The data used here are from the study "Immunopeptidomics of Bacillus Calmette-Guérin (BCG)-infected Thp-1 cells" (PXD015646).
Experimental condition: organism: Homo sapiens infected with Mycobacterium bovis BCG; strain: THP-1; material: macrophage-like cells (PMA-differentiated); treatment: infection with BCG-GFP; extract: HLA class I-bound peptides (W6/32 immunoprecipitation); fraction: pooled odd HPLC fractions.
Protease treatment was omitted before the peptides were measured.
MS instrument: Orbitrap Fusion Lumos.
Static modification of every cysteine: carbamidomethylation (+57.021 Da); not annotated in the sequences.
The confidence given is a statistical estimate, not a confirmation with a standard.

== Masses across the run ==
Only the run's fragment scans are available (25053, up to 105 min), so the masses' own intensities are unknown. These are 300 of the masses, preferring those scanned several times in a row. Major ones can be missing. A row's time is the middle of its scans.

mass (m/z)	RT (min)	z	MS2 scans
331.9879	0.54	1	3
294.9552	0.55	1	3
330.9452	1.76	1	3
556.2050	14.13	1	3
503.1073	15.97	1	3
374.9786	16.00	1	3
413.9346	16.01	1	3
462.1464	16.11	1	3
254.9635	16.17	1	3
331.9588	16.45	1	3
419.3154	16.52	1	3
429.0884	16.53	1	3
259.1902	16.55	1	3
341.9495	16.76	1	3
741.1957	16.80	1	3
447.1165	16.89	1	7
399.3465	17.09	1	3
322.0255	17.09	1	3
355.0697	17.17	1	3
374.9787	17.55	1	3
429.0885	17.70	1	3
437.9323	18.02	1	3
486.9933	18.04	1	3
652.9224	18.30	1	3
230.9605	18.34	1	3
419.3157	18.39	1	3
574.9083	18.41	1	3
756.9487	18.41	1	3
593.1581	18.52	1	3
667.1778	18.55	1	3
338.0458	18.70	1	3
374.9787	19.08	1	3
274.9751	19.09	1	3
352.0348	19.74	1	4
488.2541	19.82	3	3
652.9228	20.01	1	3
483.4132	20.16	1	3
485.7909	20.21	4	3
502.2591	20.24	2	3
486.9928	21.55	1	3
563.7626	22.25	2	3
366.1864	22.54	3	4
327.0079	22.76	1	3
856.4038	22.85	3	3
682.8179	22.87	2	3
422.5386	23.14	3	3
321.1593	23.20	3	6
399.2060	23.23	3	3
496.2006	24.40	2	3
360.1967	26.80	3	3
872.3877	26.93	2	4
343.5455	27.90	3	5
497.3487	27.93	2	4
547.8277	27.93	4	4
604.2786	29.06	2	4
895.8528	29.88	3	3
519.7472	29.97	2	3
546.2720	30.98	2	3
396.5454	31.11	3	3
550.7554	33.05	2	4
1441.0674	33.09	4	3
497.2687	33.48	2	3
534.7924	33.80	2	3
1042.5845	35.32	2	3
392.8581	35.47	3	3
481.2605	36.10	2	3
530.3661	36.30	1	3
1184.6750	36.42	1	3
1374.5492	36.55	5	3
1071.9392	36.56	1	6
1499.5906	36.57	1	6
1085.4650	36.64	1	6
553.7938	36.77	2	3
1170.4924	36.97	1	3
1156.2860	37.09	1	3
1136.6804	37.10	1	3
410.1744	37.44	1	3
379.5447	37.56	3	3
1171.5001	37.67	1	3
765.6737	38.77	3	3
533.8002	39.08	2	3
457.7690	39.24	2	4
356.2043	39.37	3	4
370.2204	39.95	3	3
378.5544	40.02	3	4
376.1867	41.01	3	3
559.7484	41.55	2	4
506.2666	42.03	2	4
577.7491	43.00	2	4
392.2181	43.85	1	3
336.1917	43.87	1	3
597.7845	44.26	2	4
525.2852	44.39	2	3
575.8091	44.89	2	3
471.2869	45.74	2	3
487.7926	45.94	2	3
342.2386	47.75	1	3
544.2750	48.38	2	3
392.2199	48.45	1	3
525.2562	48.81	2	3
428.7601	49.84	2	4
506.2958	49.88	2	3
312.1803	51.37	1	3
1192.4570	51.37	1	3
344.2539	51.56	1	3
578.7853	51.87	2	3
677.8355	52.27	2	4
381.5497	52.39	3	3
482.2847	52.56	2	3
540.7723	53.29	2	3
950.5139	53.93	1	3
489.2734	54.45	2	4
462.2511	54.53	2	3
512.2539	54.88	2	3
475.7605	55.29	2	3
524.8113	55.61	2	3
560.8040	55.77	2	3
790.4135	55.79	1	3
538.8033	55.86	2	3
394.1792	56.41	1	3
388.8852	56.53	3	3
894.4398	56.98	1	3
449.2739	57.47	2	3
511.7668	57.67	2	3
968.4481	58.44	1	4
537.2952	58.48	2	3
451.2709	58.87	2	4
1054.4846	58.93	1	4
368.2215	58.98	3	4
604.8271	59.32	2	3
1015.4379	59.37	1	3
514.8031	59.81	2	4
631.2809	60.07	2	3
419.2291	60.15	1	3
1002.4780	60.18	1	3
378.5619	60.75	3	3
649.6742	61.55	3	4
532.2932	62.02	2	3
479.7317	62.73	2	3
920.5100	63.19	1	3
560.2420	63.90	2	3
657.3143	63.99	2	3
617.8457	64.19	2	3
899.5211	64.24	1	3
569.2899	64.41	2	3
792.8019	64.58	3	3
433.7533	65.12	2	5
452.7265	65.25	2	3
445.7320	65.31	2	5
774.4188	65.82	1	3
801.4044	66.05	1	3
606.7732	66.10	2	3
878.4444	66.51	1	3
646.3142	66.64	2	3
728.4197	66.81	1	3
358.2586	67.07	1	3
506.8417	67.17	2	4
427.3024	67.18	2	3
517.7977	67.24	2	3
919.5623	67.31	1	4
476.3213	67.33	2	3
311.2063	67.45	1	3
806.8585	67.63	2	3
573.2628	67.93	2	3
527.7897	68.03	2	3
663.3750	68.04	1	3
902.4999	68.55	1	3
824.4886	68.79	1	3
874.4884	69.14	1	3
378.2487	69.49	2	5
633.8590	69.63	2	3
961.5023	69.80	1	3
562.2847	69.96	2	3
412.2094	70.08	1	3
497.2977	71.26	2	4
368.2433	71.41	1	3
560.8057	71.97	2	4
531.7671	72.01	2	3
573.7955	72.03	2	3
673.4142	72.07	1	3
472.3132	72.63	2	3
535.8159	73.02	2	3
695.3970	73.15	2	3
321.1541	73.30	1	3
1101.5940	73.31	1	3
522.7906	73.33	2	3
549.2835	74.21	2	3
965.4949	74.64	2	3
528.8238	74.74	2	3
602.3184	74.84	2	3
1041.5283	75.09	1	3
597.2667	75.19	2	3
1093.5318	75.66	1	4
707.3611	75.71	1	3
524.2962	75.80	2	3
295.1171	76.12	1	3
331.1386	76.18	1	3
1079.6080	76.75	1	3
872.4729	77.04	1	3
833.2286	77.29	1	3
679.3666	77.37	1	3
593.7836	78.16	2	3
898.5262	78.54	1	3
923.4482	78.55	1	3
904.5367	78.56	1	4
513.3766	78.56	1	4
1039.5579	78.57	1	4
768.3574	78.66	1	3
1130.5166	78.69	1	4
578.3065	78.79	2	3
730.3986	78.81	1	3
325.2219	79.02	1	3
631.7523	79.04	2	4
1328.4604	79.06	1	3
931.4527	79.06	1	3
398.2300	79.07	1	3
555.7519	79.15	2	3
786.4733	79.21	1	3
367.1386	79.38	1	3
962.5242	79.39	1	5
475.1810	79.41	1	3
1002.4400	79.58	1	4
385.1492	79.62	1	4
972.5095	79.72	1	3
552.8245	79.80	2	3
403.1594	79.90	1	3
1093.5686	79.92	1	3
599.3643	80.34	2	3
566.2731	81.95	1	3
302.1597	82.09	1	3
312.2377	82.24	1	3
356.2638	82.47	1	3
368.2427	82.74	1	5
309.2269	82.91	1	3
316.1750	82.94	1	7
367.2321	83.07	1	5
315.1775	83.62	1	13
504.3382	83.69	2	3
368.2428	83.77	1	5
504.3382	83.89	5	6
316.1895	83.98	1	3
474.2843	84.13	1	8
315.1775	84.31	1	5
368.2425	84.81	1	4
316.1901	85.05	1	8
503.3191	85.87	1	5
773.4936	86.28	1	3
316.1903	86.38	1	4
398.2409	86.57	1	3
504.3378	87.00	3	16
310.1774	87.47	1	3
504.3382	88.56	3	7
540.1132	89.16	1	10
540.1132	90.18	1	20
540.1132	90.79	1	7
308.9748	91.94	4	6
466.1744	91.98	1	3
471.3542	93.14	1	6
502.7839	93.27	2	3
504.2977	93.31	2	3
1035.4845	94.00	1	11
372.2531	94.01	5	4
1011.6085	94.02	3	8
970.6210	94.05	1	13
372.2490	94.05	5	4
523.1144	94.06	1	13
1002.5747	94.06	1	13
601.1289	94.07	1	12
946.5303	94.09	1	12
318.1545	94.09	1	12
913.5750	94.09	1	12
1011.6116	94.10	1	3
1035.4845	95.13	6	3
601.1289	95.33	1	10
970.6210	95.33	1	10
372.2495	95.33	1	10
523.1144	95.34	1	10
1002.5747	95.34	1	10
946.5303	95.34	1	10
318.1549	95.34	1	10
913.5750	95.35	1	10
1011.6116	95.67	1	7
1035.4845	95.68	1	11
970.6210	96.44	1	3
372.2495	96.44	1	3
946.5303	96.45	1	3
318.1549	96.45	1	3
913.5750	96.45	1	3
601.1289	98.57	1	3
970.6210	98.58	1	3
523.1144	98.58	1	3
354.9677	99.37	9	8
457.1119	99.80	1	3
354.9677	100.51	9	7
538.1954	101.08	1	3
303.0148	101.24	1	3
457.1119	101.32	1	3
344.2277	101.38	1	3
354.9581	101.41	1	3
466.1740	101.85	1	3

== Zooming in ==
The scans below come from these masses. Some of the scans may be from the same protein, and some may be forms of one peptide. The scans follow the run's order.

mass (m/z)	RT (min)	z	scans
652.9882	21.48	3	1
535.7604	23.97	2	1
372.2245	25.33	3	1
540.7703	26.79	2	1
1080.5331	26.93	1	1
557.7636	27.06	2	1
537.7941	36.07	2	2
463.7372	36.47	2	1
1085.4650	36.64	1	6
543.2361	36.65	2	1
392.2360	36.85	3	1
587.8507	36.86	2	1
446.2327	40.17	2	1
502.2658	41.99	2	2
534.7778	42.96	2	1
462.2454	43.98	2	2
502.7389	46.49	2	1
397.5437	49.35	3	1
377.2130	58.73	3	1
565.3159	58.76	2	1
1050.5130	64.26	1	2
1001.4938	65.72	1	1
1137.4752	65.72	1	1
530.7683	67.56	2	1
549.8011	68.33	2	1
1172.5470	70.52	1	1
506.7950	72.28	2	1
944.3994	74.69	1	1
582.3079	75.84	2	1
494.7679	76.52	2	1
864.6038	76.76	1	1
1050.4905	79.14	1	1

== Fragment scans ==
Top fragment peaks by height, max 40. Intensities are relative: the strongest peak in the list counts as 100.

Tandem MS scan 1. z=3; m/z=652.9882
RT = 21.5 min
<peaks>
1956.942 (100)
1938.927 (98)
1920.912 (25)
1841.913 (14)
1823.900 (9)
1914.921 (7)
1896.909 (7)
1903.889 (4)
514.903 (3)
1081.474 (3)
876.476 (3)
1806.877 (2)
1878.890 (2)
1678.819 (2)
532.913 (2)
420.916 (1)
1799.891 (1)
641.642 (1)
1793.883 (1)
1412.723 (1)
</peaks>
Interpretation: DSRGEHRQDRRERPY
Conf.: high, 90%
Source protein: RNA-binding protein FUS (FUS, P35637, Homo sapiens)
Interpreted peaks:
y6+: 876.476
b9+: 1081.474
y10+: 1412.723
b13+: 1678.819
y14-H2O+: 1823.900
y14+: 1841.913
precursor+: 1956.942

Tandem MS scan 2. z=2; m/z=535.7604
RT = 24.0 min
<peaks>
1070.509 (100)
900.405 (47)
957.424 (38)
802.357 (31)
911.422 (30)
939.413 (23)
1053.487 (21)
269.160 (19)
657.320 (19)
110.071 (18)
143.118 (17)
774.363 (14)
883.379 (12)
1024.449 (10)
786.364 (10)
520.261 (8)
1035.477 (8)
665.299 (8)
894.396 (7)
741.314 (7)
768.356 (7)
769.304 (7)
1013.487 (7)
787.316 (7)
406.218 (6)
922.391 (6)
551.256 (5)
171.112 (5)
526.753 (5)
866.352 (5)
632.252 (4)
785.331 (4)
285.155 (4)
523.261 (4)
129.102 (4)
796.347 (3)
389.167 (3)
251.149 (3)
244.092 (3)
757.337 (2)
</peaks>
Interpretation: GLNEHNHHL
Conf.: very high, 99%
Source protein: C-terminal-binding protein 1 (CTBP1, Q13363, Homo sapiens)
Interpreted peaks:
Imm-H: 110.071
a2+: 143.118
b2+: 171.112
int. NE: 244.092
y2-H2O+: 251.149
y2+: 269.160
b3+: 285.155
int. HNH: 389.167
y3+: 406.218
y4+: 520.261
a5+: 523.261
precursor-H2O++: 526.753
b5+: 551.256
y5+: 657.320
b6+: 665.299
y6-H2O+: 768.356
a7+: 774.363
b7-NH3+: 785.331
y6+: 786.364
b7+: 802.357
y7-NH3+: 883.379
y7+: 900.405
a8+: 911.422
b8-NH3+: 922.391
b8+: 939.413
y8+: 1013.487
precursor+: 1070.509

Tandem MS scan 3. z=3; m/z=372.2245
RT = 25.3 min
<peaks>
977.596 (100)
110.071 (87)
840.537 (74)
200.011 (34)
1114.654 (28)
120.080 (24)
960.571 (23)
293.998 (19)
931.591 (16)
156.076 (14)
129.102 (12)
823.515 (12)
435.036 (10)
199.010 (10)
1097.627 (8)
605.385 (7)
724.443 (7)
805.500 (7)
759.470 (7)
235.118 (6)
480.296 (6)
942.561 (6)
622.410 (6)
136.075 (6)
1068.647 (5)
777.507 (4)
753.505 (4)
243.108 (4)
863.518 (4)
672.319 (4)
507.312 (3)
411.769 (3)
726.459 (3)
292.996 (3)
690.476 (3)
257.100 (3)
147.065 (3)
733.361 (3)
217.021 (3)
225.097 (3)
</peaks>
Interpretation: HPRVIRISH
Conf.: very high, 99%
Source protein: Large proline-rich protein BAG6 (BAG6, P46379, Homo sapiens)
Interpreted peaks:
Imm-H: 110.071
y1+: 156.076
y2-H2O+: 225.097
b2+: 235.118
y2+: 243.108
b8++: 480.296
int. PRVIR: 622.410
y6+: 724.443
b6+: 759.470
y7-NH3+: 863.518
b8-NH3+: 942.561
y8-NH3+: 960.571
y8+: 977.596
precursor+: 1114.654

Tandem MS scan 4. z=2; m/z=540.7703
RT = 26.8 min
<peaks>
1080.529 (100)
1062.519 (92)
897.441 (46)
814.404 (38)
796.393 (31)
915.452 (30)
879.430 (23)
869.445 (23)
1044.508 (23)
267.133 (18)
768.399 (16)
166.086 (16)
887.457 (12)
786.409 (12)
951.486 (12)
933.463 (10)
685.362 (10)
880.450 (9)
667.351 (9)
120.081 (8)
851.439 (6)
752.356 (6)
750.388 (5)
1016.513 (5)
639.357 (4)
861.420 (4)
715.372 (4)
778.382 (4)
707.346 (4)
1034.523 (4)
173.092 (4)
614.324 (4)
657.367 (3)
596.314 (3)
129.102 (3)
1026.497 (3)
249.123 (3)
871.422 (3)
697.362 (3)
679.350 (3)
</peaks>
Interpretation: EAKREAETF
Conf.: very high, 99%
Source protein: DnaJ homolog subfamily C member 7 (DNAJC7, Q99615, Homo sapiens)
Interpreted peaks:
Imm-F: 120.081
y1+: 166.086
a2+: 173.092
y2-H2O+: 249.123
y2+: 267.133
b5-H2O+: 596.314
b5+: 614.324
a6+: 657.367
b6-H2O+: 667.351
b6+: 685.362
y6+: 752.356
a7+: 786.409
b7-H2O+: 796.393
b7+: 814.404
y7+: 880.450
a8+: 887.457
b8-H2O+: 897.441
b8+: 915.452
y8+: 951.486
precursor+: 1080.529

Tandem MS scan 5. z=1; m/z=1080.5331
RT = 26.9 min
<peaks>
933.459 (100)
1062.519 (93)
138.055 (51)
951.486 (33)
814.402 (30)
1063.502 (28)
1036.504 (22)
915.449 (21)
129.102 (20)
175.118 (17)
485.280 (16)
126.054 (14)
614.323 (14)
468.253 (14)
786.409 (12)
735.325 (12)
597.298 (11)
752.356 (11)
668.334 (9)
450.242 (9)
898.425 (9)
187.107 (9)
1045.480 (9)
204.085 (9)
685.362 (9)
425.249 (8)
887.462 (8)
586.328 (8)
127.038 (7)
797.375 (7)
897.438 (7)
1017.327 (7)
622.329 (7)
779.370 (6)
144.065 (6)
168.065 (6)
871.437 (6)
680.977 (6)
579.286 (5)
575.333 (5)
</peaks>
Same neutral mass as scan 4, at another charge and at about the same time. Shared peaks include scan 4's b5+, b6+, b7+, b8+, y6+ and y8+.
Interpretation: EAKREAETF
Conf.: very high, 99%
Source protein: DnaJ homolog subfamily C member 7 (DNAJC7, Q99615, Homo sapiens)
Interpreted peaks:
b4-NH3+: 468.253
b4+: 485.280
a5+: 586.328
b5-NH3+: 597.298
b5+: 614.323
b6-NH3+: 668.334
b6+: 685.362
y6-NH3+: 735.325
y6+: 752.356
a7+: 786.409
b7-NH3+: 797.375
b7+: 814.402
b8-H2O+: 897.438
b8-NH3+: 898.425
b8+: 915.449
y8+: 951.486
precursor-H2O+: 1062.519
precursor-NH3+: 1063.502

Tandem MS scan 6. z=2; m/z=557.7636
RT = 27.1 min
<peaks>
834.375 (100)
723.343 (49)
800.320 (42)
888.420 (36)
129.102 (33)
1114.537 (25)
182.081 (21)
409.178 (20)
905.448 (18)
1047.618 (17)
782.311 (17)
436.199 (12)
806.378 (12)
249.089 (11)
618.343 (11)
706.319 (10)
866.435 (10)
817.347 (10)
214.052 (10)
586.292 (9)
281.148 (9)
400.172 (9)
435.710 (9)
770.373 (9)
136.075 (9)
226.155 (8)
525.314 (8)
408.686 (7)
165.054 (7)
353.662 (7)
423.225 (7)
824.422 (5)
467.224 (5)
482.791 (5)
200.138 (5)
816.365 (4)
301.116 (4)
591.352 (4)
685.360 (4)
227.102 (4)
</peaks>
Interpretation: TM[Oxidation]NKTNQVY
Conf.: very high, 99%
Source protein: DNA excision repair protein ERCC-6-like 2 (ERCC6L2, Q5T890, Homo sapiens)
Interpreted peaks:
Imm-Y: 136.075
y1+: 182.081
b2+: 249.089
y2+: 281.148
b6++: 353.662
b7-H2O++: 408.686
b7-NH3++: 409.178
b8++: 467.224
b6+: 706.319
b7-CH4SO+: 770.373
a7+: 806.378
b7-H2O+: 816.365
b7-NH3+: 817.347
b7+: 834.375
y7+: 866.435

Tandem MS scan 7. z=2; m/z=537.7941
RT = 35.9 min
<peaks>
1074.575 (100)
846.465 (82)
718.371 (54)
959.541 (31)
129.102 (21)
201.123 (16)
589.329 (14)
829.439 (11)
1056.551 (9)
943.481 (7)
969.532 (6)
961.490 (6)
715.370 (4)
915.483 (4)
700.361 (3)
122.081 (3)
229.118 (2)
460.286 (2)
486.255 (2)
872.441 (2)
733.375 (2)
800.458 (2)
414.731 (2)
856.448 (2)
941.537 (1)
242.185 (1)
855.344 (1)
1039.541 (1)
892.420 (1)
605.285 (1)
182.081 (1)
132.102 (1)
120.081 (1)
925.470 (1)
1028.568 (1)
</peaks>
Interpretation: DLKEERTAL
Conf.: very high, 99%
Source protein: IQ domain-containing protein E (IQCE, Q6IPM2, Homo sapiens)
Interpreted peaks:
y1+: 132.102
a2+: 201.123
b2+: 229.118
int. LK: 242.185
y7-H2O++: 414.731
y4+: 460.286
b4+: 486.255
y5+: 589.329
y6-H2O+: 700.361
y6+: 718.371
y7-NH3+: 829.439
y7+: 846.465
b7+: 872.441
a8+: 915.483
b8-H2O+: 925.470
y8-H2O+: 941.537
b8+: 943.481
y8+: 959.541
precursor+: 1074.575

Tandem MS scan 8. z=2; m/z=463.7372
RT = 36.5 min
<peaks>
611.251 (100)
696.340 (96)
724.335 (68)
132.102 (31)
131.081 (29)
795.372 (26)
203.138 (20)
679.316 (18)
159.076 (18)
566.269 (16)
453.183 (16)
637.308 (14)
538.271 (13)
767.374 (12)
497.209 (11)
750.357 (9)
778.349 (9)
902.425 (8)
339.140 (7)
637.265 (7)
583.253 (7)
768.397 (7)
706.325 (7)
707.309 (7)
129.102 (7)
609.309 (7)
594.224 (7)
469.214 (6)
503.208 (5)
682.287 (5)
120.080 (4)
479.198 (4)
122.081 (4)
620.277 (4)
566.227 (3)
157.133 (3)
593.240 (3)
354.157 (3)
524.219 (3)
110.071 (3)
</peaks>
Interpretation: SANSHNIAL
Conf.: very high, 99%
Source protein: Nuclear pore complex protein Nup160 (NUP160, Q12769, Homo sapiens)
Interpreted peaks:
Imm-H: 110.071
a2+: 131.081
y1+: 132.102
b2+: 159.076
y2+: 203.138
int. NSH: 339.140
b7-NH3++: 354.157
int. NSHN: 453.183
a5+: 469.214
b5-H2O+: 479.198
b5+: 497.209
a6+: 583.253
b6-H2O+: 593.240
b6-NH3+: 594.224
b6+: 611.251
a7+: 696.340
b7-H2O+: 706.325
b7-NH3+: 707.309
b7+: 724.335
a8+: 767.374
y7+: 768.397
b8-NH3+: 778.349
b8+: 795.372

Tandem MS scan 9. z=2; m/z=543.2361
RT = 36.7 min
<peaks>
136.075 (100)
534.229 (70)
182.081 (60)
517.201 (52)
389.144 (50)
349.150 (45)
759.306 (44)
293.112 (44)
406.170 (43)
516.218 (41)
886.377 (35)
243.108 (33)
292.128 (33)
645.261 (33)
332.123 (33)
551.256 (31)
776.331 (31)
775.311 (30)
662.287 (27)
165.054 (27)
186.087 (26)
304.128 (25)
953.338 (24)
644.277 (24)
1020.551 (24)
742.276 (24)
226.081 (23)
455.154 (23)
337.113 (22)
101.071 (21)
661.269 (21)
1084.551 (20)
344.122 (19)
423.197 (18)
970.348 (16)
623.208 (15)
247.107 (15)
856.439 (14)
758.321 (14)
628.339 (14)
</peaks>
Interpretation: QGYGQQNQY
Conf.: very high, 99%
Source protein: RNA-binding protein FUS (FUS, P35637, Homo sapiens)
Interpreted peaks:
a1+: 101.071
Imm-Y: 136.075
y1+: 182.081
b2+: 186.087
int. QN: 243.108
y2-H2O+: 292.128
y2-NH3+: 293.112
b3-NH3+: 332.123
b3+: 349.150
b4-NH3+: 389.144
b4+: 406.170
b5-H2O+: 516.218
b5-NH3+: 517.201
b5+: 534.229
b6-H2O+: 644.277
b6-NH3+: 645.261
b6+: 662.287
b7-H2O+: 758.321
b7-NH3+: 759.306
b7+: 776.331
b8-H2O+: 886.377

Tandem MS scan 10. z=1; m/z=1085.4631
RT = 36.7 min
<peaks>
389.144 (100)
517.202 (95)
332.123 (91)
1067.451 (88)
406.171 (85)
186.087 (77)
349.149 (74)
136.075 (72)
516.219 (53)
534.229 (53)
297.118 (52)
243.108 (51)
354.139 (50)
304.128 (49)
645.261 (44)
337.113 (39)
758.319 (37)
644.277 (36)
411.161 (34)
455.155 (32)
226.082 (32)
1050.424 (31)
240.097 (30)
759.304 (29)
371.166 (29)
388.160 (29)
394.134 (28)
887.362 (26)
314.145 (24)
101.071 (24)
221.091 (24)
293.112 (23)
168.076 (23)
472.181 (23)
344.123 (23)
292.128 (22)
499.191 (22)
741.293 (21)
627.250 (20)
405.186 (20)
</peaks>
Same neutral mass as scan 9, in a different charge state and at about the same time. The peaks in common include that scan's b2+, b3+, b4+ and b5+.
Interpretation: QGYGQQNQY
Conf.: very high, 99%
Source protein: RNA-binding protein FUS (FUS, P35637, Homo sapiens)
Interpreted peaks:
a1+: 101.071
Imm-Y: 136.075
b2+: 186.087
int. GY: 221.091
int. QN: 243.108
y2-H2O+: 292.128
int. GQQ: 314.145
b3+: 349.149
int. QQN: 371.166
b4-H2O+: 388.160
b4-NH3+: 389.144
b4+: 406.171
b5-H2O+: 516.219
b5-NH3+: 517.202
b5+: 534.229
b6-H2O+: 644.277
b6-NH3+: 645.261
b7-H2O+: 758.319
b7-NH3+: 759.304
b8-NH3+: 887.362
precursor-H2O+: 1067.451

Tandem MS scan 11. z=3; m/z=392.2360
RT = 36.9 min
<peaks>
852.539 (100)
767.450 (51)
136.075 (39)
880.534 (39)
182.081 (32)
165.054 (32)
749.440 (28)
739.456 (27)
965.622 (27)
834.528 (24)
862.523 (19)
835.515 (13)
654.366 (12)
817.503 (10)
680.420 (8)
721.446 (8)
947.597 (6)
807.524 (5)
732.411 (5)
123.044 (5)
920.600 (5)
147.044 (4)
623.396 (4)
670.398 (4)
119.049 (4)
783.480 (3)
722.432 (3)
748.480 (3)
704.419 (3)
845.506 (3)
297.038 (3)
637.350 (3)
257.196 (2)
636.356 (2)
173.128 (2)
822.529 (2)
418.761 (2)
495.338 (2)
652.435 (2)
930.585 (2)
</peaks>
Interpretation: LPRKQGSILY
Conf.: very high, 99%
Source protein: ATP-dependent DNA/RNA helicase DHX36 (DHX36, Q9H2U1, Homo sapiens)
Interpreted peaks:
Imm-Y: 136.075
y1+: 182.081
b4+: 495.338
b5+: 623.396
int. PRKQGS: 654.366
b6+: 680.420
a7+: 739.456
b7-H2O+: 749.440
b7+: 767.450
a8+: 852.539
b8-H2O+: 862.523
b8+: 880.534

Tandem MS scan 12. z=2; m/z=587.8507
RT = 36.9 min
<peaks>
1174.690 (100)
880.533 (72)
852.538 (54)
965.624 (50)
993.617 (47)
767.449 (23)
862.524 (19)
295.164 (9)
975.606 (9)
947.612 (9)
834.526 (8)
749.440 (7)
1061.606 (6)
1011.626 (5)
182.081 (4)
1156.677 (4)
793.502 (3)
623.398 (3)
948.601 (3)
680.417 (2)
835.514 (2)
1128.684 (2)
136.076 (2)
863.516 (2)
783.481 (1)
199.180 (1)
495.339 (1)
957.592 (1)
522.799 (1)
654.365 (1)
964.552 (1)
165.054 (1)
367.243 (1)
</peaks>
Same neutral mass as scan 11, in a different charge state and at about the same time. Recurring here: that scan's b4+, b5+, b6+, b7+, b8+ and y1+.
Interpretation: LPRKQGSILY
Conf.: very high, 99%
Source protein: ATP-dependent DNA/RNA helicase DHX36 (DHX36, Q9H2U1, Homo sapiens)
Interpreted peaks:
Imm-Y: 136.076
y1+: 182.081
y2+: 295.164
b3+: 367.243
b4+: 495.339
y9-NH3++: 522.799
b5+: 623.398
int. PRKQGS: 654.365
b6+: 680.417
b7-H2O+: 749.440
b7+: 767.449
a8+: 852.538
b8-H2O+: 862.524
b8+: 880.533
y8+: 964.552
a9+: 965.624
b9-H2O+: 975.606
b9+: 993.617
y9+: 1061.606
precursor+: 1174.690

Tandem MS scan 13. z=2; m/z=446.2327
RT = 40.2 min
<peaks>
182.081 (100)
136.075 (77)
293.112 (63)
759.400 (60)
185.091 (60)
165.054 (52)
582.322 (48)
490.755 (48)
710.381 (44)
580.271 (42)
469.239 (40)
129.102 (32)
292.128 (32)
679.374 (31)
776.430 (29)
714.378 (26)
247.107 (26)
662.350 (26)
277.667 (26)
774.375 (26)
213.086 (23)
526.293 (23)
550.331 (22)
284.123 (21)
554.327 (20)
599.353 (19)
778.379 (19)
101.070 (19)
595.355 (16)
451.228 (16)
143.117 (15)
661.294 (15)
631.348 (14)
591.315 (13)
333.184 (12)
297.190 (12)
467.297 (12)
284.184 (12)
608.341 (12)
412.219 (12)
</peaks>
Interpretation: DPAKGIQY
Conf.: very high, 99%
Source protein: Cytohesin-4 (CYTH4, Q9UIA0, Homo sapiens)
Interpreted peaks:
Imm-Q: 101.070
Imm-Y: 136.075
y1+: 182.081
a2+: 185.091
b2+: 213.086
b3+: 284.123
y2-H2O+: 292.128
y2-NH3+: 293.112
int. PAK: 297.190
b4+: 412.219
b5-H2O+: 451.228
int. PAKGI: 467.297
b5+: 469.239
a6+: 554.327
b6+: 582.322
y5-NH3+: 591.315
int. PAKGIQ: 595.355
y5+: 608.341
y6-NH3+: 662.350
y6+: 679.374
b7+: 710.381
y7-NH3+: 759.400
y7+: 776.430

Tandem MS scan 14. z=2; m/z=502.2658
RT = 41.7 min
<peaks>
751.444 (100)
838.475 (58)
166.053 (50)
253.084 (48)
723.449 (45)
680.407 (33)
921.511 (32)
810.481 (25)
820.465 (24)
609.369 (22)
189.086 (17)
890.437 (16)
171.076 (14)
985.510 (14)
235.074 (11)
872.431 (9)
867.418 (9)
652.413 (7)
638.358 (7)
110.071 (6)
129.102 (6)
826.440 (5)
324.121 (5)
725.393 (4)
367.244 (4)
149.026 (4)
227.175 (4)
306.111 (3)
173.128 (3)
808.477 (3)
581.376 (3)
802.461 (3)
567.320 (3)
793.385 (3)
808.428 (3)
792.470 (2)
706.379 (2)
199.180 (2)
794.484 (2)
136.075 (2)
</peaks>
Interpretation: LPRIEAASM[Oxidation]
Conf.: very high, 99%
Source protein: Prolow-density lipoprotein receptor-related protein 1 (LRP1, Q07954, Homo sapiens)
Interpreted peaks:
y1+: 166.053
y2-CH4SO+: 189.086
y2-H2O+: 235.074
y2+: 253.084
y3-H2O+: 306.111
y3+: 324.121
b3+: 367.244
int. PRIEA: 567.320
a5+: 581.376
b5+: 609.369
int. PRIEAA: 638.358
a6+: 652.413
b6+: 680.407
a7+: 723.449
b7+: 751.444
y7+: 793.385
a8+: 810.481
b8-H2O+: 820.465
y8-CH4SO+: 826.440
b8+: 838.475
y8-H2O+: 872.431
y8+: 890.437

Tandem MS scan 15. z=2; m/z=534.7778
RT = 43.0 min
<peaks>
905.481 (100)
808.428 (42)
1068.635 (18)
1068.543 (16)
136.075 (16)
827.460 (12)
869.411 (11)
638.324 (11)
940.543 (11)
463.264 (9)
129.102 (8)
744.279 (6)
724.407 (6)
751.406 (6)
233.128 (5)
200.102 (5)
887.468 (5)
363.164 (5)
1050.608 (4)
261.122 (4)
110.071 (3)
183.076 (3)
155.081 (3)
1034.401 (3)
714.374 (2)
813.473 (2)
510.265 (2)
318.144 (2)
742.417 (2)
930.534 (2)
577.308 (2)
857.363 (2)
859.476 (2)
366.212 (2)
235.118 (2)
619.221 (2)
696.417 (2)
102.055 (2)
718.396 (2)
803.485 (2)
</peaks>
Interpretation: YPGIQRTAY
Conf.: very high, 99%
Source protein: E3 ubiquitin-protein ligase DTX3L (DTX3L, Q8TDB6, Homo sapiens)
Interpreted peaks:
Imm-Y: 136.075
int. PG: 155.081
a2+: 233.128
b2+: 261.122
b3+: 318.144
y4+: 510.265
y5+: 638.324
y6+: 751.406
y7+: 808.428
a8+: 859.476
b8+: 887.468
y8+: 905.481
precursor+: 1068.543

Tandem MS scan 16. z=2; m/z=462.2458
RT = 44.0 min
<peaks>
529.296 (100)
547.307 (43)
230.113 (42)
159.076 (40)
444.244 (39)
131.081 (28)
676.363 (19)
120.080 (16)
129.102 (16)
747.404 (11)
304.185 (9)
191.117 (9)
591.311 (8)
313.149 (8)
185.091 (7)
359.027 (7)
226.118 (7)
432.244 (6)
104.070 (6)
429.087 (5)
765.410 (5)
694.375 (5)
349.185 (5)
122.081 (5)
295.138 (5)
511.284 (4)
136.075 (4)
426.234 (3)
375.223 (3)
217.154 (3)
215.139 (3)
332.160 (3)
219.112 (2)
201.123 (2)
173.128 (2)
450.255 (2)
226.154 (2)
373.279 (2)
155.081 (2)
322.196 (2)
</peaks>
Interpretation: SAAFITNSL
Conf.: high, 95%
Source protein: Solute carrier family 25 member 33 (SLC25A33, Q9BSK2, Homo sapiens)
Interpreted peaks:
Imm-F: 120.080
a2+: 131.081
b2+: 159.076
int. AF-CO: 191.117
y2-H2O+: 201.123
int. IT: 215.139
int. AF: 219.112
b3+: 230.113
y5-H2O+: 529.296
y5+: 547.307
b6+: 591.311
y6-H2O+: 676.363
y6+: 694.375
y7-H2O+: 747.404
y7+: 765.410

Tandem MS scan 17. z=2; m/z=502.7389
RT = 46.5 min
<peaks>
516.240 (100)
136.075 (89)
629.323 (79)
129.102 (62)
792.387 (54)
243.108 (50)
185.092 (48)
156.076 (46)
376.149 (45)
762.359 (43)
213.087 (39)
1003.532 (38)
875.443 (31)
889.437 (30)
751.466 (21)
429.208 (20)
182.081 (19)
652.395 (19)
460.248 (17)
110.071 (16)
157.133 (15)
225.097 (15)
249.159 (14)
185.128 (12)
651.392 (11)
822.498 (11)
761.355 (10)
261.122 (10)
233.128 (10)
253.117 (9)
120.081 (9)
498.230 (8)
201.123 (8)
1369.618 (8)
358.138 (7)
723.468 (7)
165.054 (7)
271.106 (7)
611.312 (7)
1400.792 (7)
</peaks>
Interpretation: DPYLSSVSH
Conf.: very high, 99%
Source protein: ATP-dependent DNA/RNA helicase DHX36 (DHX36, Q9H2U1, Homo sapiens)
Interpreted peaks:
Imm-H: 110.071
Imm-Y: 136.075
y1+: 156.076
a2+: 185.092
int. LS: 201.123
b2+: 213.087
y2-H2O+: 225.097
int. PY-CO: 233.128
y2+: 243.108
int. PY: 261.122
b3-H2O+: 358.138
b3+: 376.149
y4+: 429.208
y5-H2O+: 498.230
y5+: 516.240
y6-H2O+: 611.312
y6+: 629.323
b7+: 762.359
y7+: 792.387
y8+: 889.437

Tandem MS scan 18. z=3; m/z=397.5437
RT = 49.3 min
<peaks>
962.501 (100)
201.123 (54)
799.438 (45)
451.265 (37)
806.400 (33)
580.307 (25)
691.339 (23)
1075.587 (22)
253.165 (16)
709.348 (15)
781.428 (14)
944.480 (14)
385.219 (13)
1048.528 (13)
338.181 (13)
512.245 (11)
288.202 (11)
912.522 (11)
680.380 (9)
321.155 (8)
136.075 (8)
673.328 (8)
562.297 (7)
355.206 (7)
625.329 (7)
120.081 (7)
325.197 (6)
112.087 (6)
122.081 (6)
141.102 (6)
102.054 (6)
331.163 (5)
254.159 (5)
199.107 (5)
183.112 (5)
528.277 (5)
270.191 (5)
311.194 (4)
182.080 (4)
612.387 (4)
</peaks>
Interpretation: DLRPEEIRY
Conf.: very high, 99%
Source protein: Carbohydrate sulfotransferase 14 (CHST14, Q8NCH0, Homo sapiens)
Interpreted peaks:
Imm-E: 102.054
Imm-R-NH3: 112.087
Imm-Y: 136.075
y1+: 182.080
a2+: 201.123
int. RP: 254.159
int. LR: 270.191
y2-NH3+: 321.155
y2+: 338.181
b3+: 385.219
y3+: 451.265
int. RPEE: 512.245
int. EEIR: 528.277
y4-H2O+: 562.297
y4+: 580.307
int. PEEIR: 625.329
y5-H2O+: 691.339
y5+: 709.348
y6+: 806.400
y7+: 962.501
y8+: 1075.587

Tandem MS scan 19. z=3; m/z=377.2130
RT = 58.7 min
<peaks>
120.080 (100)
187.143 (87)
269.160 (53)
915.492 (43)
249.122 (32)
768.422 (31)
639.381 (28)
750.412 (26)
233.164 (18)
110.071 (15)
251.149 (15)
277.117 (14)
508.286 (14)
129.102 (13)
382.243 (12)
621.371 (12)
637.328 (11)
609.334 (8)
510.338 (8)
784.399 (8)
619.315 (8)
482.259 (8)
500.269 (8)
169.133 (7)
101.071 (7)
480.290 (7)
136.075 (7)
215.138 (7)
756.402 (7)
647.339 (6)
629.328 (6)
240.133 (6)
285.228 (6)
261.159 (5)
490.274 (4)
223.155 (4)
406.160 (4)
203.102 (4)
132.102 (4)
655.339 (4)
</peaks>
Interpretation: TLFEEKIHL
Conf.: very high, 99%
Source protein: Glutamate--cysteine ligase catalytic subunit (GCLC, P48506, Homo sapiens)
Interpreted peaks:
Imm-H: 110.071
Imm-F: 120.080
y1+: 132.102
a2+: 187.143
b2+: 215.138
int. LF-CO: 233.164
int. FE-CO: 249.122
y2-H2O+: 251.149
int. LF: 261.159
y2+: 269.160
int. FE: 277.117
y3+: 382.243
int. FEE: 406.160
int. EEKI: 500.269
int. EKIH: 508.286
y4+: 510.338
y5-H2O+: 621.371
y5+: 639.381
y6-H2O+: 750.412
y6+: 768.422
y7+: 915.492

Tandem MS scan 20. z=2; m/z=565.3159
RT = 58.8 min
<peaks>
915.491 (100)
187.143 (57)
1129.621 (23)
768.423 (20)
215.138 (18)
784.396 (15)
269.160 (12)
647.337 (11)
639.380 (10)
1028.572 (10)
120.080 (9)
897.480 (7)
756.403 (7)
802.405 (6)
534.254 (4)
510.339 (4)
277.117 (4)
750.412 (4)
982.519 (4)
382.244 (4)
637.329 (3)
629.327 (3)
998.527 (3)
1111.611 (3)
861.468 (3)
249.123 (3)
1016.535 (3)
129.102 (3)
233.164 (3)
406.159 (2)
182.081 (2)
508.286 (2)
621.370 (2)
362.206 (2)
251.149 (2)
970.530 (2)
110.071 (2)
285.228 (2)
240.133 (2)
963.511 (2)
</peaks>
Same neutral mass as scan 19, in a different charge state and at about the same time. Recurring here: that scan's b2+, y2+, y3+, y4+, y5+, y6+ and y7+.
Interpretation: TLFEEKIHL
Conf.: very high, 99%
Source protein: Glutamate--cysteine ligase catalytic subunit (GCLC, P48506, Homo sapiens)
Interpreted peaks:
Imm-H: 110.071
Imm-F: 120.080
a2+: 187.143
b2+: 215.138
int. FE-CO: 249.123
y2-H2O+: 251.149
y2+: 269.160
int. FE: 277.117
b3+: 362.206
y3+: 382.244
int. FEE: 406.159
int. EKIH: 508.286
y4+: 510.339
int. FEEK: 534.254
y5-H2O+: 621.370
y5+: 639.380
y6-H2O+: 750.412
y6+: 768.423
b7+: 861.468
y7-H2O+: 897.480
y7+: 915.491
a8+: 970.530
b8+: 998.527
y8+: 1028.572
precursor+: 1129.621

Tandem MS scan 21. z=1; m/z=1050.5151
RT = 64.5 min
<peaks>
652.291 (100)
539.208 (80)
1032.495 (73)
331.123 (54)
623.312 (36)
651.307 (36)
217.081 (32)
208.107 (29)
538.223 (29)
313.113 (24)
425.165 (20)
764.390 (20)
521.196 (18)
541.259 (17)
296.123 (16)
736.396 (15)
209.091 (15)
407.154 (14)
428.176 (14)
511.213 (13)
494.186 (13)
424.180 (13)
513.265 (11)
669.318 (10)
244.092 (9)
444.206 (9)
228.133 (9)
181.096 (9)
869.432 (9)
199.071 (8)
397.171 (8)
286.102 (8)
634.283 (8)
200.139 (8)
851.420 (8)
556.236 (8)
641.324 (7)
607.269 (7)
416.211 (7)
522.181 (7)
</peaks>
Interpretation: QPSENLISY
Conf.: high, 90%
Source protein: Retinoblastoma-associated protein (RB1, P06400, Homo sapiens)
Interpreted peaks:
int. SE-H2O: 199.071
int. NL-CO: 200.139
int. SE: 217.081
int. NL: 228.133
int. EN: 244.092
int. SEN-H2O: 313.113
int. SEN: 331.123
b4-H2O+: 424.180
b4-NH3+: 425.165
int. PSEN: 428.176
int. SENL: 444.206
b5-H2O+: 538.223
b5-NH3+: 539.208
int. PSENL: 541.259
b5+: 556.236
a6+: 641.324
b6-H2O+: 651.307
b6-NH3+: 652.291
b6+: 669.318
b7-H2O+: 764.390
b8-H2O+: 851.420
b8+: 869.432
precursor-H2O+: 1032.495

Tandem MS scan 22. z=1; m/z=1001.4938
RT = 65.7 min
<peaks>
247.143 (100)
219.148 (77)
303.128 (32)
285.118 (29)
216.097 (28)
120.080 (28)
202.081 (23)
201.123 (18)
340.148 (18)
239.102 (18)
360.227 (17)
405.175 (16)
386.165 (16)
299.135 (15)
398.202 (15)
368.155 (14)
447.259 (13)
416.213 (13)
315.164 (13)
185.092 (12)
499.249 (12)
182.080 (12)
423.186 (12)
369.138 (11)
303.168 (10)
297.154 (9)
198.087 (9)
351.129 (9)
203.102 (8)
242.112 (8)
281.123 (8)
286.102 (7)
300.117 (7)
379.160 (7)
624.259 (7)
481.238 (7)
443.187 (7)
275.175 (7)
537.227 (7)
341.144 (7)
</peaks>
Interpretation: FVISNTTGY
Conf.: very high, 99%
Source protein: Protein farnesyltransferase/geranylgeranyltransferase type-1 subunit alpha (FNTA, P49354, Homo sapiens)
Interpreted peaks:
Imm-F: 120.080
y1+: 182.080
int. TT-H2O: 185.092
int. NT-H2O: 198.087
int. IS: 201.123
int. SN: 202.081
int. TT: 203.102
int. NT: 216.097
a2+: 219.148
y2+: 239.102
b2+: 247.143
int. SNT-H2O: 285.118
int. ISN-H2O: 297.154
int. SNT: 303.128
int. ISN: 315.164
y3+: 340.148
b3+: 360.227
int. ISNT: 416.213
y4-H2O+: 423.186
b4+: 447.259
y5-H2O+: 537.227
y6-H2O+: 624.259

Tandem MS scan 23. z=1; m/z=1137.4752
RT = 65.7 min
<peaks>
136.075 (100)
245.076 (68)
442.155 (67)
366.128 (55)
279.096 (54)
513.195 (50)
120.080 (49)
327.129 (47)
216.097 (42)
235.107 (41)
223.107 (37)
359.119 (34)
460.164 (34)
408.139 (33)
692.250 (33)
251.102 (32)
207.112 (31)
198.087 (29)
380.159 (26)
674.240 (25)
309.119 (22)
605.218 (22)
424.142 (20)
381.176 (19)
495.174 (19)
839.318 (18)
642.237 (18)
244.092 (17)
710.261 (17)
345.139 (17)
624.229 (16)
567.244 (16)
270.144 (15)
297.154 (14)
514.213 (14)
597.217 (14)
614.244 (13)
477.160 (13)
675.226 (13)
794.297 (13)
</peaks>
Interpretation: FSYDENTVY
Conf.: high, 90%
Source protein: WD repeat-containing protein 91 (WDR91, A4D1P6, Homo sapiens)
Interpreted peaks:
Imm-F: 120.080
Imm-Y: 136.075
a2+: 207.112
b2+: 235.107
int. ENT-H2O: 327.129
int. ENT: 345.139
int. DEN: 359.119
int. SYD: 366.128
int. YDE: 408.139
int. DENT: 460.164
int. SYDE: 495.174
b4+: 513.195
a5+: 614.244
b5-H2O+: 624.229
b5+: 642.237
b7-H2O+: 839.318

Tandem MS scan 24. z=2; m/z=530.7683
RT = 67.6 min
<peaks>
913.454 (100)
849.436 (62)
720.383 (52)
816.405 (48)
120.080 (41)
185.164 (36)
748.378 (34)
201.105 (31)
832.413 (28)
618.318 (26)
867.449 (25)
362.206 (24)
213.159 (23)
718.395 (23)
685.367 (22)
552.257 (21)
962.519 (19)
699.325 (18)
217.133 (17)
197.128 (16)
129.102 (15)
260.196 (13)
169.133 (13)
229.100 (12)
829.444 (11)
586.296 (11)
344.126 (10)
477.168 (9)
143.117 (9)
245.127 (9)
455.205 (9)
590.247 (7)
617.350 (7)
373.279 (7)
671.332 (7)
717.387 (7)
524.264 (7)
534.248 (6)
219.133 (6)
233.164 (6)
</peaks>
Interpretation: FPMVSHPVF
Conf.: very high, 99%
Source protein: Bromodomain adjacent to zinc finger domain protein 2B (BAZ2B, Q9UIF8, Homo sapiens)
Interpreted peaks:
Imm-F: 120.080
a2+: 217.133
b2+: 245.127
y3+: 362.206
int. MVSH: 455.205
int. PMVSH: 552.257
y5+: 586.296
a6+: 671.332
y6+: 685.367
b6+: 699.325
y7+: 816.405
y8+: 913.454
Apparently also in the isolation window: VLMTEDIKL (2+, m/z 531.30): b2+ 213.159, y2+ 260.196, y3+ 373.279, y5+ 617.350, y6+ 718.395, y7+ 849.436, y8+ 962.519

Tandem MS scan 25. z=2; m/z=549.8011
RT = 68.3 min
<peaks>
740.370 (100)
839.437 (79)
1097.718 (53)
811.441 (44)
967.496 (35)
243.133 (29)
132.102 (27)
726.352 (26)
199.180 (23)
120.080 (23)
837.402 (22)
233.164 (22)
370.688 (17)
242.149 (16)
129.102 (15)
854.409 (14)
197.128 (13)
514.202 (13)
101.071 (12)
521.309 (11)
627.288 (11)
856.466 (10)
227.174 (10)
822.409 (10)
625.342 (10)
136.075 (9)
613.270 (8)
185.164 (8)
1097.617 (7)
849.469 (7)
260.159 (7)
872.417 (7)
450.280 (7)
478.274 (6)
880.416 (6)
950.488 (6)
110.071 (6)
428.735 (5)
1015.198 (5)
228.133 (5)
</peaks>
Interpretation: ILNHFDVQL
Conf.: very high, 99%
Source protein: Small subunit processome component 20 homolog (UTP20, O75691, Homo sapiens)
Interpreted peaks:
Imm-Q: 101.071
Imm-H: 110.071
Imm-F: 120.080
y1+: 132.102
a2+: 199.180
b2+: 227.174
int. LN: 228.133
y2-H2O+: 242.149
y2-NH3+: 243.133
y2+: 260.159
b6++: 370.688
a4+: 450.280
b4+: 478.274
int. NHFD: 514.202
b5+: 625.342
b6+: 740.370
a7+: 811.441
b7-NH3+: 822.409
b7+: 839.437
y7-H2O+: 854.409
y7+: 872.417
b8+: 967.496

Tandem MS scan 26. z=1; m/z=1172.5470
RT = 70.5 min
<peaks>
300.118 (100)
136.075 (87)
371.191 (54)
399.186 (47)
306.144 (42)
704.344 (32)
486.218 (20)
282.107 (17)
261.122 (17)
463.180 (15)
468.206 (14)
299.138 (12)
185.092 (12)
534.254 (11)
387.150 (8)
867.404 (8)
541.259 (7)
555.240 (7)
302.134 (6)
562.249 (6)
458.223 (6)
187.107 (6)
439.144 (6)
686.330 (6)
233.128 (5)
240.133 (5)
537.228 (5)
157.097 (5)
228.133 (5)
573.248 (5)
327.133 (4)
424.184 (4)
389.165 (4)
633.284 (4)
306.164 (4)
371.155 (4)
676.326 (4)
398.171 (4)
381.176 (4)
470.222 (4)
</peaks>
Interpretation: AAYYPSDVSSL
Conf.: high, 90%
Source protein: Monoacylglycerol lipase ABHD6 (ABHD6, Q9BV23, Homo sapiens)
Interpreted peaks:
Imm-Y: 136.075
int. PSD-H2O: 282.107
int. PSD: 300.118
int. SDV: 302.134
b3+: 306.144
y3+: 306.164
int. SDVS: 389.165
int. AYY: 398.171
int. PSDV: 399.186
int. YYP: 424.184
int. YPSD: 463.180
int. PSDVS: 486.218
int. PSDVSS: 573.248
y7-H2O+: 686.330
y7+: 704.344
b8+: 867.404

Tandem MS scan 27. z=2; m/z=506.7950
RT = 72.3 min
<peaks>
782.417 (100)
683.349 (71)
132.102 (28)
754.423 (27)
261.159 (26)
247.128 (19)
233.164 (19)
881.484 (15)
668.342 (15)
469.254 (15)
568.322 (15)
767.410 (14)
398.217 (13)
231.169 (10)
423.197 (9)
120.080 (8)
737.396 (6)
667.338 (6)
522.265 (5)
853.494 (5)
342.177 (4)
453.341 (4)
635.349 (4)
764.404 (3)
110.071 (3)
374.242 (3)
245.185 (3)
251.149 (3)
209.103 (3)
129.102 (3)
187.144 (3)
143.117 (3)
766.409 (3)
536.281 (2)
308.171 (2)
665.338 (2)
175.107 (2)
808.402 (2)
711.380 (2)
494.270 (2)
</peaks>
Interpretation: FLHAVDVVL
Conf.: very high, 99%
Source protein: Butyrophilin subfamily 2 member A1 (BTN2A1, Q7KYR7, Homo sapiens)
Interpreted peaks:
Imm-H: 110.071
Imm-F: 120.080
y1+: 132.102
int. HA: 209.103
y2+: 231.169
a2+: 233.164
int. LH: 251.149
b2+: 261.159
int. HAV: 308.171
b6++: 342.177
b3+: 398.217
int. HAVD: 423.197
b4+: 469.254
b5+: 568.322
b6-H2O+: 665.338
b6+: 683.349
a7+: 754.423
b7-H2O+: 764.404
b7+: 782.417
a8+: 853.494
b8+: 881.484

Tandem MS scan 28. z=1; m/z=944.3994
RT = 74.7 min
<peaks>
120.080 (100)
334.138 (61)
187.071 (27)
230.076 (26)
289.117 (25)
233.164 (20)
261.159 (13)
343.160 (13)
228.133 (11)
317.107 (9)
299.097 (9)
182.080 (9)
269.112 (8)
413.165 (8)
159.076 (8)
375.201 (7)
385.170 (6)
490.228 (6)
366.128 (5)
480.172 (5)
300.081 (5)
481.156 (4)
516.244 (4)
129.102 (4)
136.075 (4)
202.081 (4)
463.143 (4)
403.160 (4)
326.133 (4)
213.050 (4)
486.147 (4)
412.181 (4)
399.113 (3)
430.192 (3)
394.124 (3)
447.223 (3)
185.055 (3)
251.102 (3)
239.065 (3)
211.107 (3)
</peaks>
Interpretation: DAFLNDSY
Conf.: high, 90%
Source protein: Cohesin subunit SA-2 (STAG2, Q8N3U4, Homo sapiens) (or a close relative)
Interpreted peaks:
Imm-F: 120.080
Imm-Y: 136.075
a2+: 159.076
y1+: 182.080
b2+: 187.071
int. ND-CO: 202.081
int. LN: 228.133
int. ND: 230.076
int. FL-CO: 233.164
y2-H2O+: 251.102
int. FL: 261.159
y2+: 269.112
int. NDS-H2O: 299.097
int. NDS: 317.107
b3+: 334.138
int. LND: 343.160
y3-H2O+: 366.128
int. FLN: 375.201
int. LNDS: 430.192
b4+: 447.223
y4-H2O+: 480.172
y4-NH3+: 481.156
int. FLND: 490.228

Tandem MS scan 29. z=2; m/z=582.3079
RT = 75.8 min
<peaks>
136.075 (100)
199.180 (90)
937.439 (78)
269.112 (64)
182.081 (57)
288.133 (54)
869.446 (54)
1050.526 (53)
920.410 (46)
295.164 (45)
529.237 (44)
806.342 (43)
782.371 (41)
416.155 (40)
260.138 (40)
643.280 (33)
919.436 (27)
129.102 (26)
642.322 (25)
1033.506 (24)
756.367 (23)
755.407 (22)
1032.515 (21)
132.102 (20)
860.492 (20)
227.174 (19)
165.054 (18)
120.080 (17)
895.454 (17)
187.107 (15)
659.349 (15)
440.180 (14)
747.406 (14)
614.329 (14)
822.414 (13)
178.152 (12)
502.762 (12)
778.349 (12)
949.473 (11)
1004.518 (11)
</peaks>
Interpretation: LLDYHLNYL
Conf.: very high, 99%
Source protein: Fragile X messenger ribonucleoprotein 1 (FMR1, Q06787, Homo sapiens)
Interpreted peaks:
y1+: 132.102
Imm-Y: 136.075
a2+: 199.180
b2+: 227.174
y2+: 295.164
int. DYH: 416.155
int. LDYH: 529.237
a5+: 614.329
b5+: 642.322
y5+: 659.349
b6+: 755.407
y6+: 822.414
b7+: 869.446
y7-H2O+: 919.436
y7-NH3+: 920.410
y7+: 937.439
a8+: 1004.518
b8+: 1032.515
y8-NH3+: 1033.506
y8+: 1050.526

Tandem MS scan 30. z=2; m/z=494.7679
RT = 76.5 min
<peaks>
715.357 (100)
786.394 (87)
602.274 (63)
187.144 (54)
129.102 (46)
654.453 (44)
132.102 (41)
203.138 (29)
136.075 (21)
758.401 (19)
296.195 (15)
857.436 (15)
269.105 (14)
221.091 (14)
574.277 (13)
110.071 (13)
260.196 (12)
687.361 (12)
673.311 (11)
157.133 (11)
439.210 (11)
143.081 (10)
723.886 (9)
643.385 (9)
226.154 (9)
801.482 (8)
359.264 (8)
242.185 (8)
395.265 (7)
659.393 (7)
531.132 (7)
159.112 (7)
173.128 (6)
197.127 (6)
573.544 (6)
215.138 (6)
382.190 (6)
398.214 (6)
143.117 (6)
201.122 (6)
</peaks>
Interpretation: HMLGYLAAL
Conf.: very high, 99%
Source protein: Constitutive coactivator of PPAR-gamma-like protein 1 (FAM120A, Q9NZB2, Homo sapiens)
Interpreted peaks:
Imm-H: 110.071
y1+: 132.102
Imm-Y: 136.075
int. AA: 143.081
y2+: 203.138
int. GY: 221.091
b2+: 269.105
b3+: 382.190
b4+: 439.210
a5+: 574.277
b5+: 602.274
a6+: 687.361
b6+: 715.357
a7+: 758.401
b7+: 786.394
b8+: 857.436

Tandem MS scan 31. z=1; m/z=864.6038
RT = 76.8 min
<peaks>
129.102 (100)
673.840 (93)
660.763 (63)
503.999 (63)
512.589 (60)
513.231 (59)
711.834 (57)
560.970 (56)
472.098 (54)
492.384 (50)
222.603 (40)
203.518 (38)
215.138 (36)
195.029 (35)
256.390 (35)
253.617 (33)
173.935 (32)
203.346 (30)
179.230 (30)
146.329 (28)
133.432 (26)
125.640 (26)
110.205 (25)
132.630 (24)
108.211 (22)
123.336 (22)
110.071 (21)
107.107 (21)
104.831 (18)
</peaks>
Interpretation: KPKLLGPL-[Amidated]
Conf.: low, 40%
Close rivals: other [low, 60%]
Source protein: PE family protein (PE_PGRS62, A0A045ILQ3, Mycobacterium tuberculosis), if the peptide is right
Interpreted peaks: no ion series assigned

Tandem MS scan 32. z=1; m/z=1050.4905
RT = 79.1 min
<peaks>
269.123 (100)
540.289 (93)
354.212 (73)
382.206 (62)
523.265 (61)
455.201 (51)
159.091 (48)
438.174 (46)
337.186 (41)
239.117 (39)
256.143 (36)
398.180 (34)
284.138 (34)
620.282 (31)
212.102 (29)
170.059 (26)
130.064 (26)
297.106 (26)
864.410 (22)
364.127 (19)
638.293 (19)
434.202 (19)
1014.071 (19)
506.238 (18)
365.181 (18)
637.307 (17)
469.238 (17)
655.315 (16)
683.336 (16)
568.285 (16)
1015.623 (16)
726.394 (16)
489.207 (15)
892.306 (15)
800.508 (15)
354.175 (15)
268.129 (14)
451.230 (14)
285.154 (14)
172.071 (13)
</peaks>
Interpretation: WPNGISVDY
Conf.: very high, 99%
Source protein: Prolow-density lipoprotein receptor-related protein 1 (LRP1, Q07954, Homo sapiens)
Interpreted peaks:
Imm-W: 159.091
a2+: 256.143
int. PNG: 269.123
b2+: 284.138
int. NGI: 285.154
y2+: 297.106
int. PNGI: 382.206
b3+: 398.180
b4-NH3+: 438.174
b4+: 455.201
int. PNGIS: 469.238
a5+: 540.289
b5+: 568.285
b6-H2O+: 637.307
b6-NH3+: 638.293
b6+: 655.315
y8+: 864.410

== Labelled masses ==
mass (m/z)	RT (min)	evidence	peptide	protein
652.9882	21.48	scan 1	DSRGEHRQDRRERPY	FUS
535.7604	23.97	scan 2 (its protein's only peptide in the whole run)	GLNEHNHHL	CTBP1 (rests on one peptide)
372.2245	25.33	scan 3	HPRVIRISH	BAG6
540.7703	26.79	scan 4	EAKREAETF	DNAJC7
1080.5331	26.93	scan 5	EAKREAETF	DNAJC7
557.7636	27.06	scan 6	TM[Oxidation]NKTNQVY	ERCC6L2
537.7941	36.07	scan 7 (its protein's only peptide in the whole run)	DLKEERTAL	IQCE (rests on one peptide)
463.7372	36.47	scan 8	SANSHNIAL	NUP160
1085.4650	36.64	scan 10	QGYGQQNQY	FUS
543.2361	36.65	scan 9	QGYGQQNQY	FUS
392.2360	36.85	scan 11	LPRKQGSILY	DHX36
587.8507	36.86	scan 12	LPRKQGSILY	DHX36
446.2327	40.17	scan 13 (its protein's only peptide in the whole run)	DPAKGIQY	CYTH4 (rests on one peptide)
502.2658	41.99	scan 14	LPRIEAASM[Oxidation]	LRP1
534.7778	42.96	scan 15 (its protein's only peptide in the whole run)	YPGIQRTAY	DTX3L (rests on one peptide)
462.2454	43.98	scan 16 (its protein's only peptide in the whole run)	SAAFITNSL	SLC25A33 (rests on one peptide)
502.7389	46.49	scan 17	DPYLSSVSH	DHX36
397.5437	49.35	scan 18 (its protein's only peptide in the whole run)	DLRPEEIRY	CHST14 (rests on one peptide)
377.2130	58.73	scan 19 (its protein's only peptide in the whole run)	TLFEEKIHL	GCLC (rests on one peptide)
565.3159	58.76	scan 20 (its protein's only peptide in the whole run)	TLFEEKIHL	GCLC (rests on one peptide)
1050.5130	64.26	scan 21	QPSENLISY	RB1
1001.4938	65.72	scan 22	FVISNTTGY	FNTA
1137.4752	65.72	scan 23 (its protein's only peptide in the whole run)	FSYDENTVY	WDR91 (rests on one peptide)
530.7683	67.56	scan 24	FPMVSHPVF	BAZ2B
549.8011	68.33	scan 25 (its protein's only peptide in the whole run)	ILNHFDVQL	UTP20 (rests on one peptide)
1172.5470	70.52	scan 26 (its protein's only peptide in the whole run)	AAYYPSDVSSL	ABHD6 (rests on one peptide)
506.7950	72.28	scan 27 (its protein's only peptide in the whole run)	FLHAVDVVL	BTN2A1 (rests on one peptide)
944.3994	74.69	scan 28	DAFLNDSY	STAG2 (or a close relative)
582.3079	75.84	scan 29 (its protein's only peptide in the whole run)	LLDYHLNYL	FMR1 (rests on one peptide)
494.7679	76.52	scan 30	HMLGYLAAL	FAM120A
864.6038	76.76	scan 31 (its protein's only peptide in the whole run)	KPKLLGPL-[Amidated] (only a guess)	PE family protein (A0A045ILQ3), if the peptide is right (rests on one peptide)
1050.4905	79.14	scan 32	WPNGISVDY	LRP1

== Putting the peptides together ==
- Scans 1, 9 and 10: 2 peptides of RNA-binding protein FUS (FUS, P35637, Homo sapiens). These scans cover residues 153-161 and 512-526 of its 526 residues.
- Scans 11, 12 and 17: 2 peptides of ATP-dependent DNA/RNA helicase DHX36 (DHX36, Q9H2U1, Homo sapiens). These scans cover residues 300-309 and 322-330 of its 1008 residues.
- Scans 14 and 32: 2 peptides of Prolow-density lipoprotein receptor-related protein 1 (LRP1, Q07954, Homo sapiens). These scans cover residues 1410-1418 and 2053-2061 of its 4544 residues.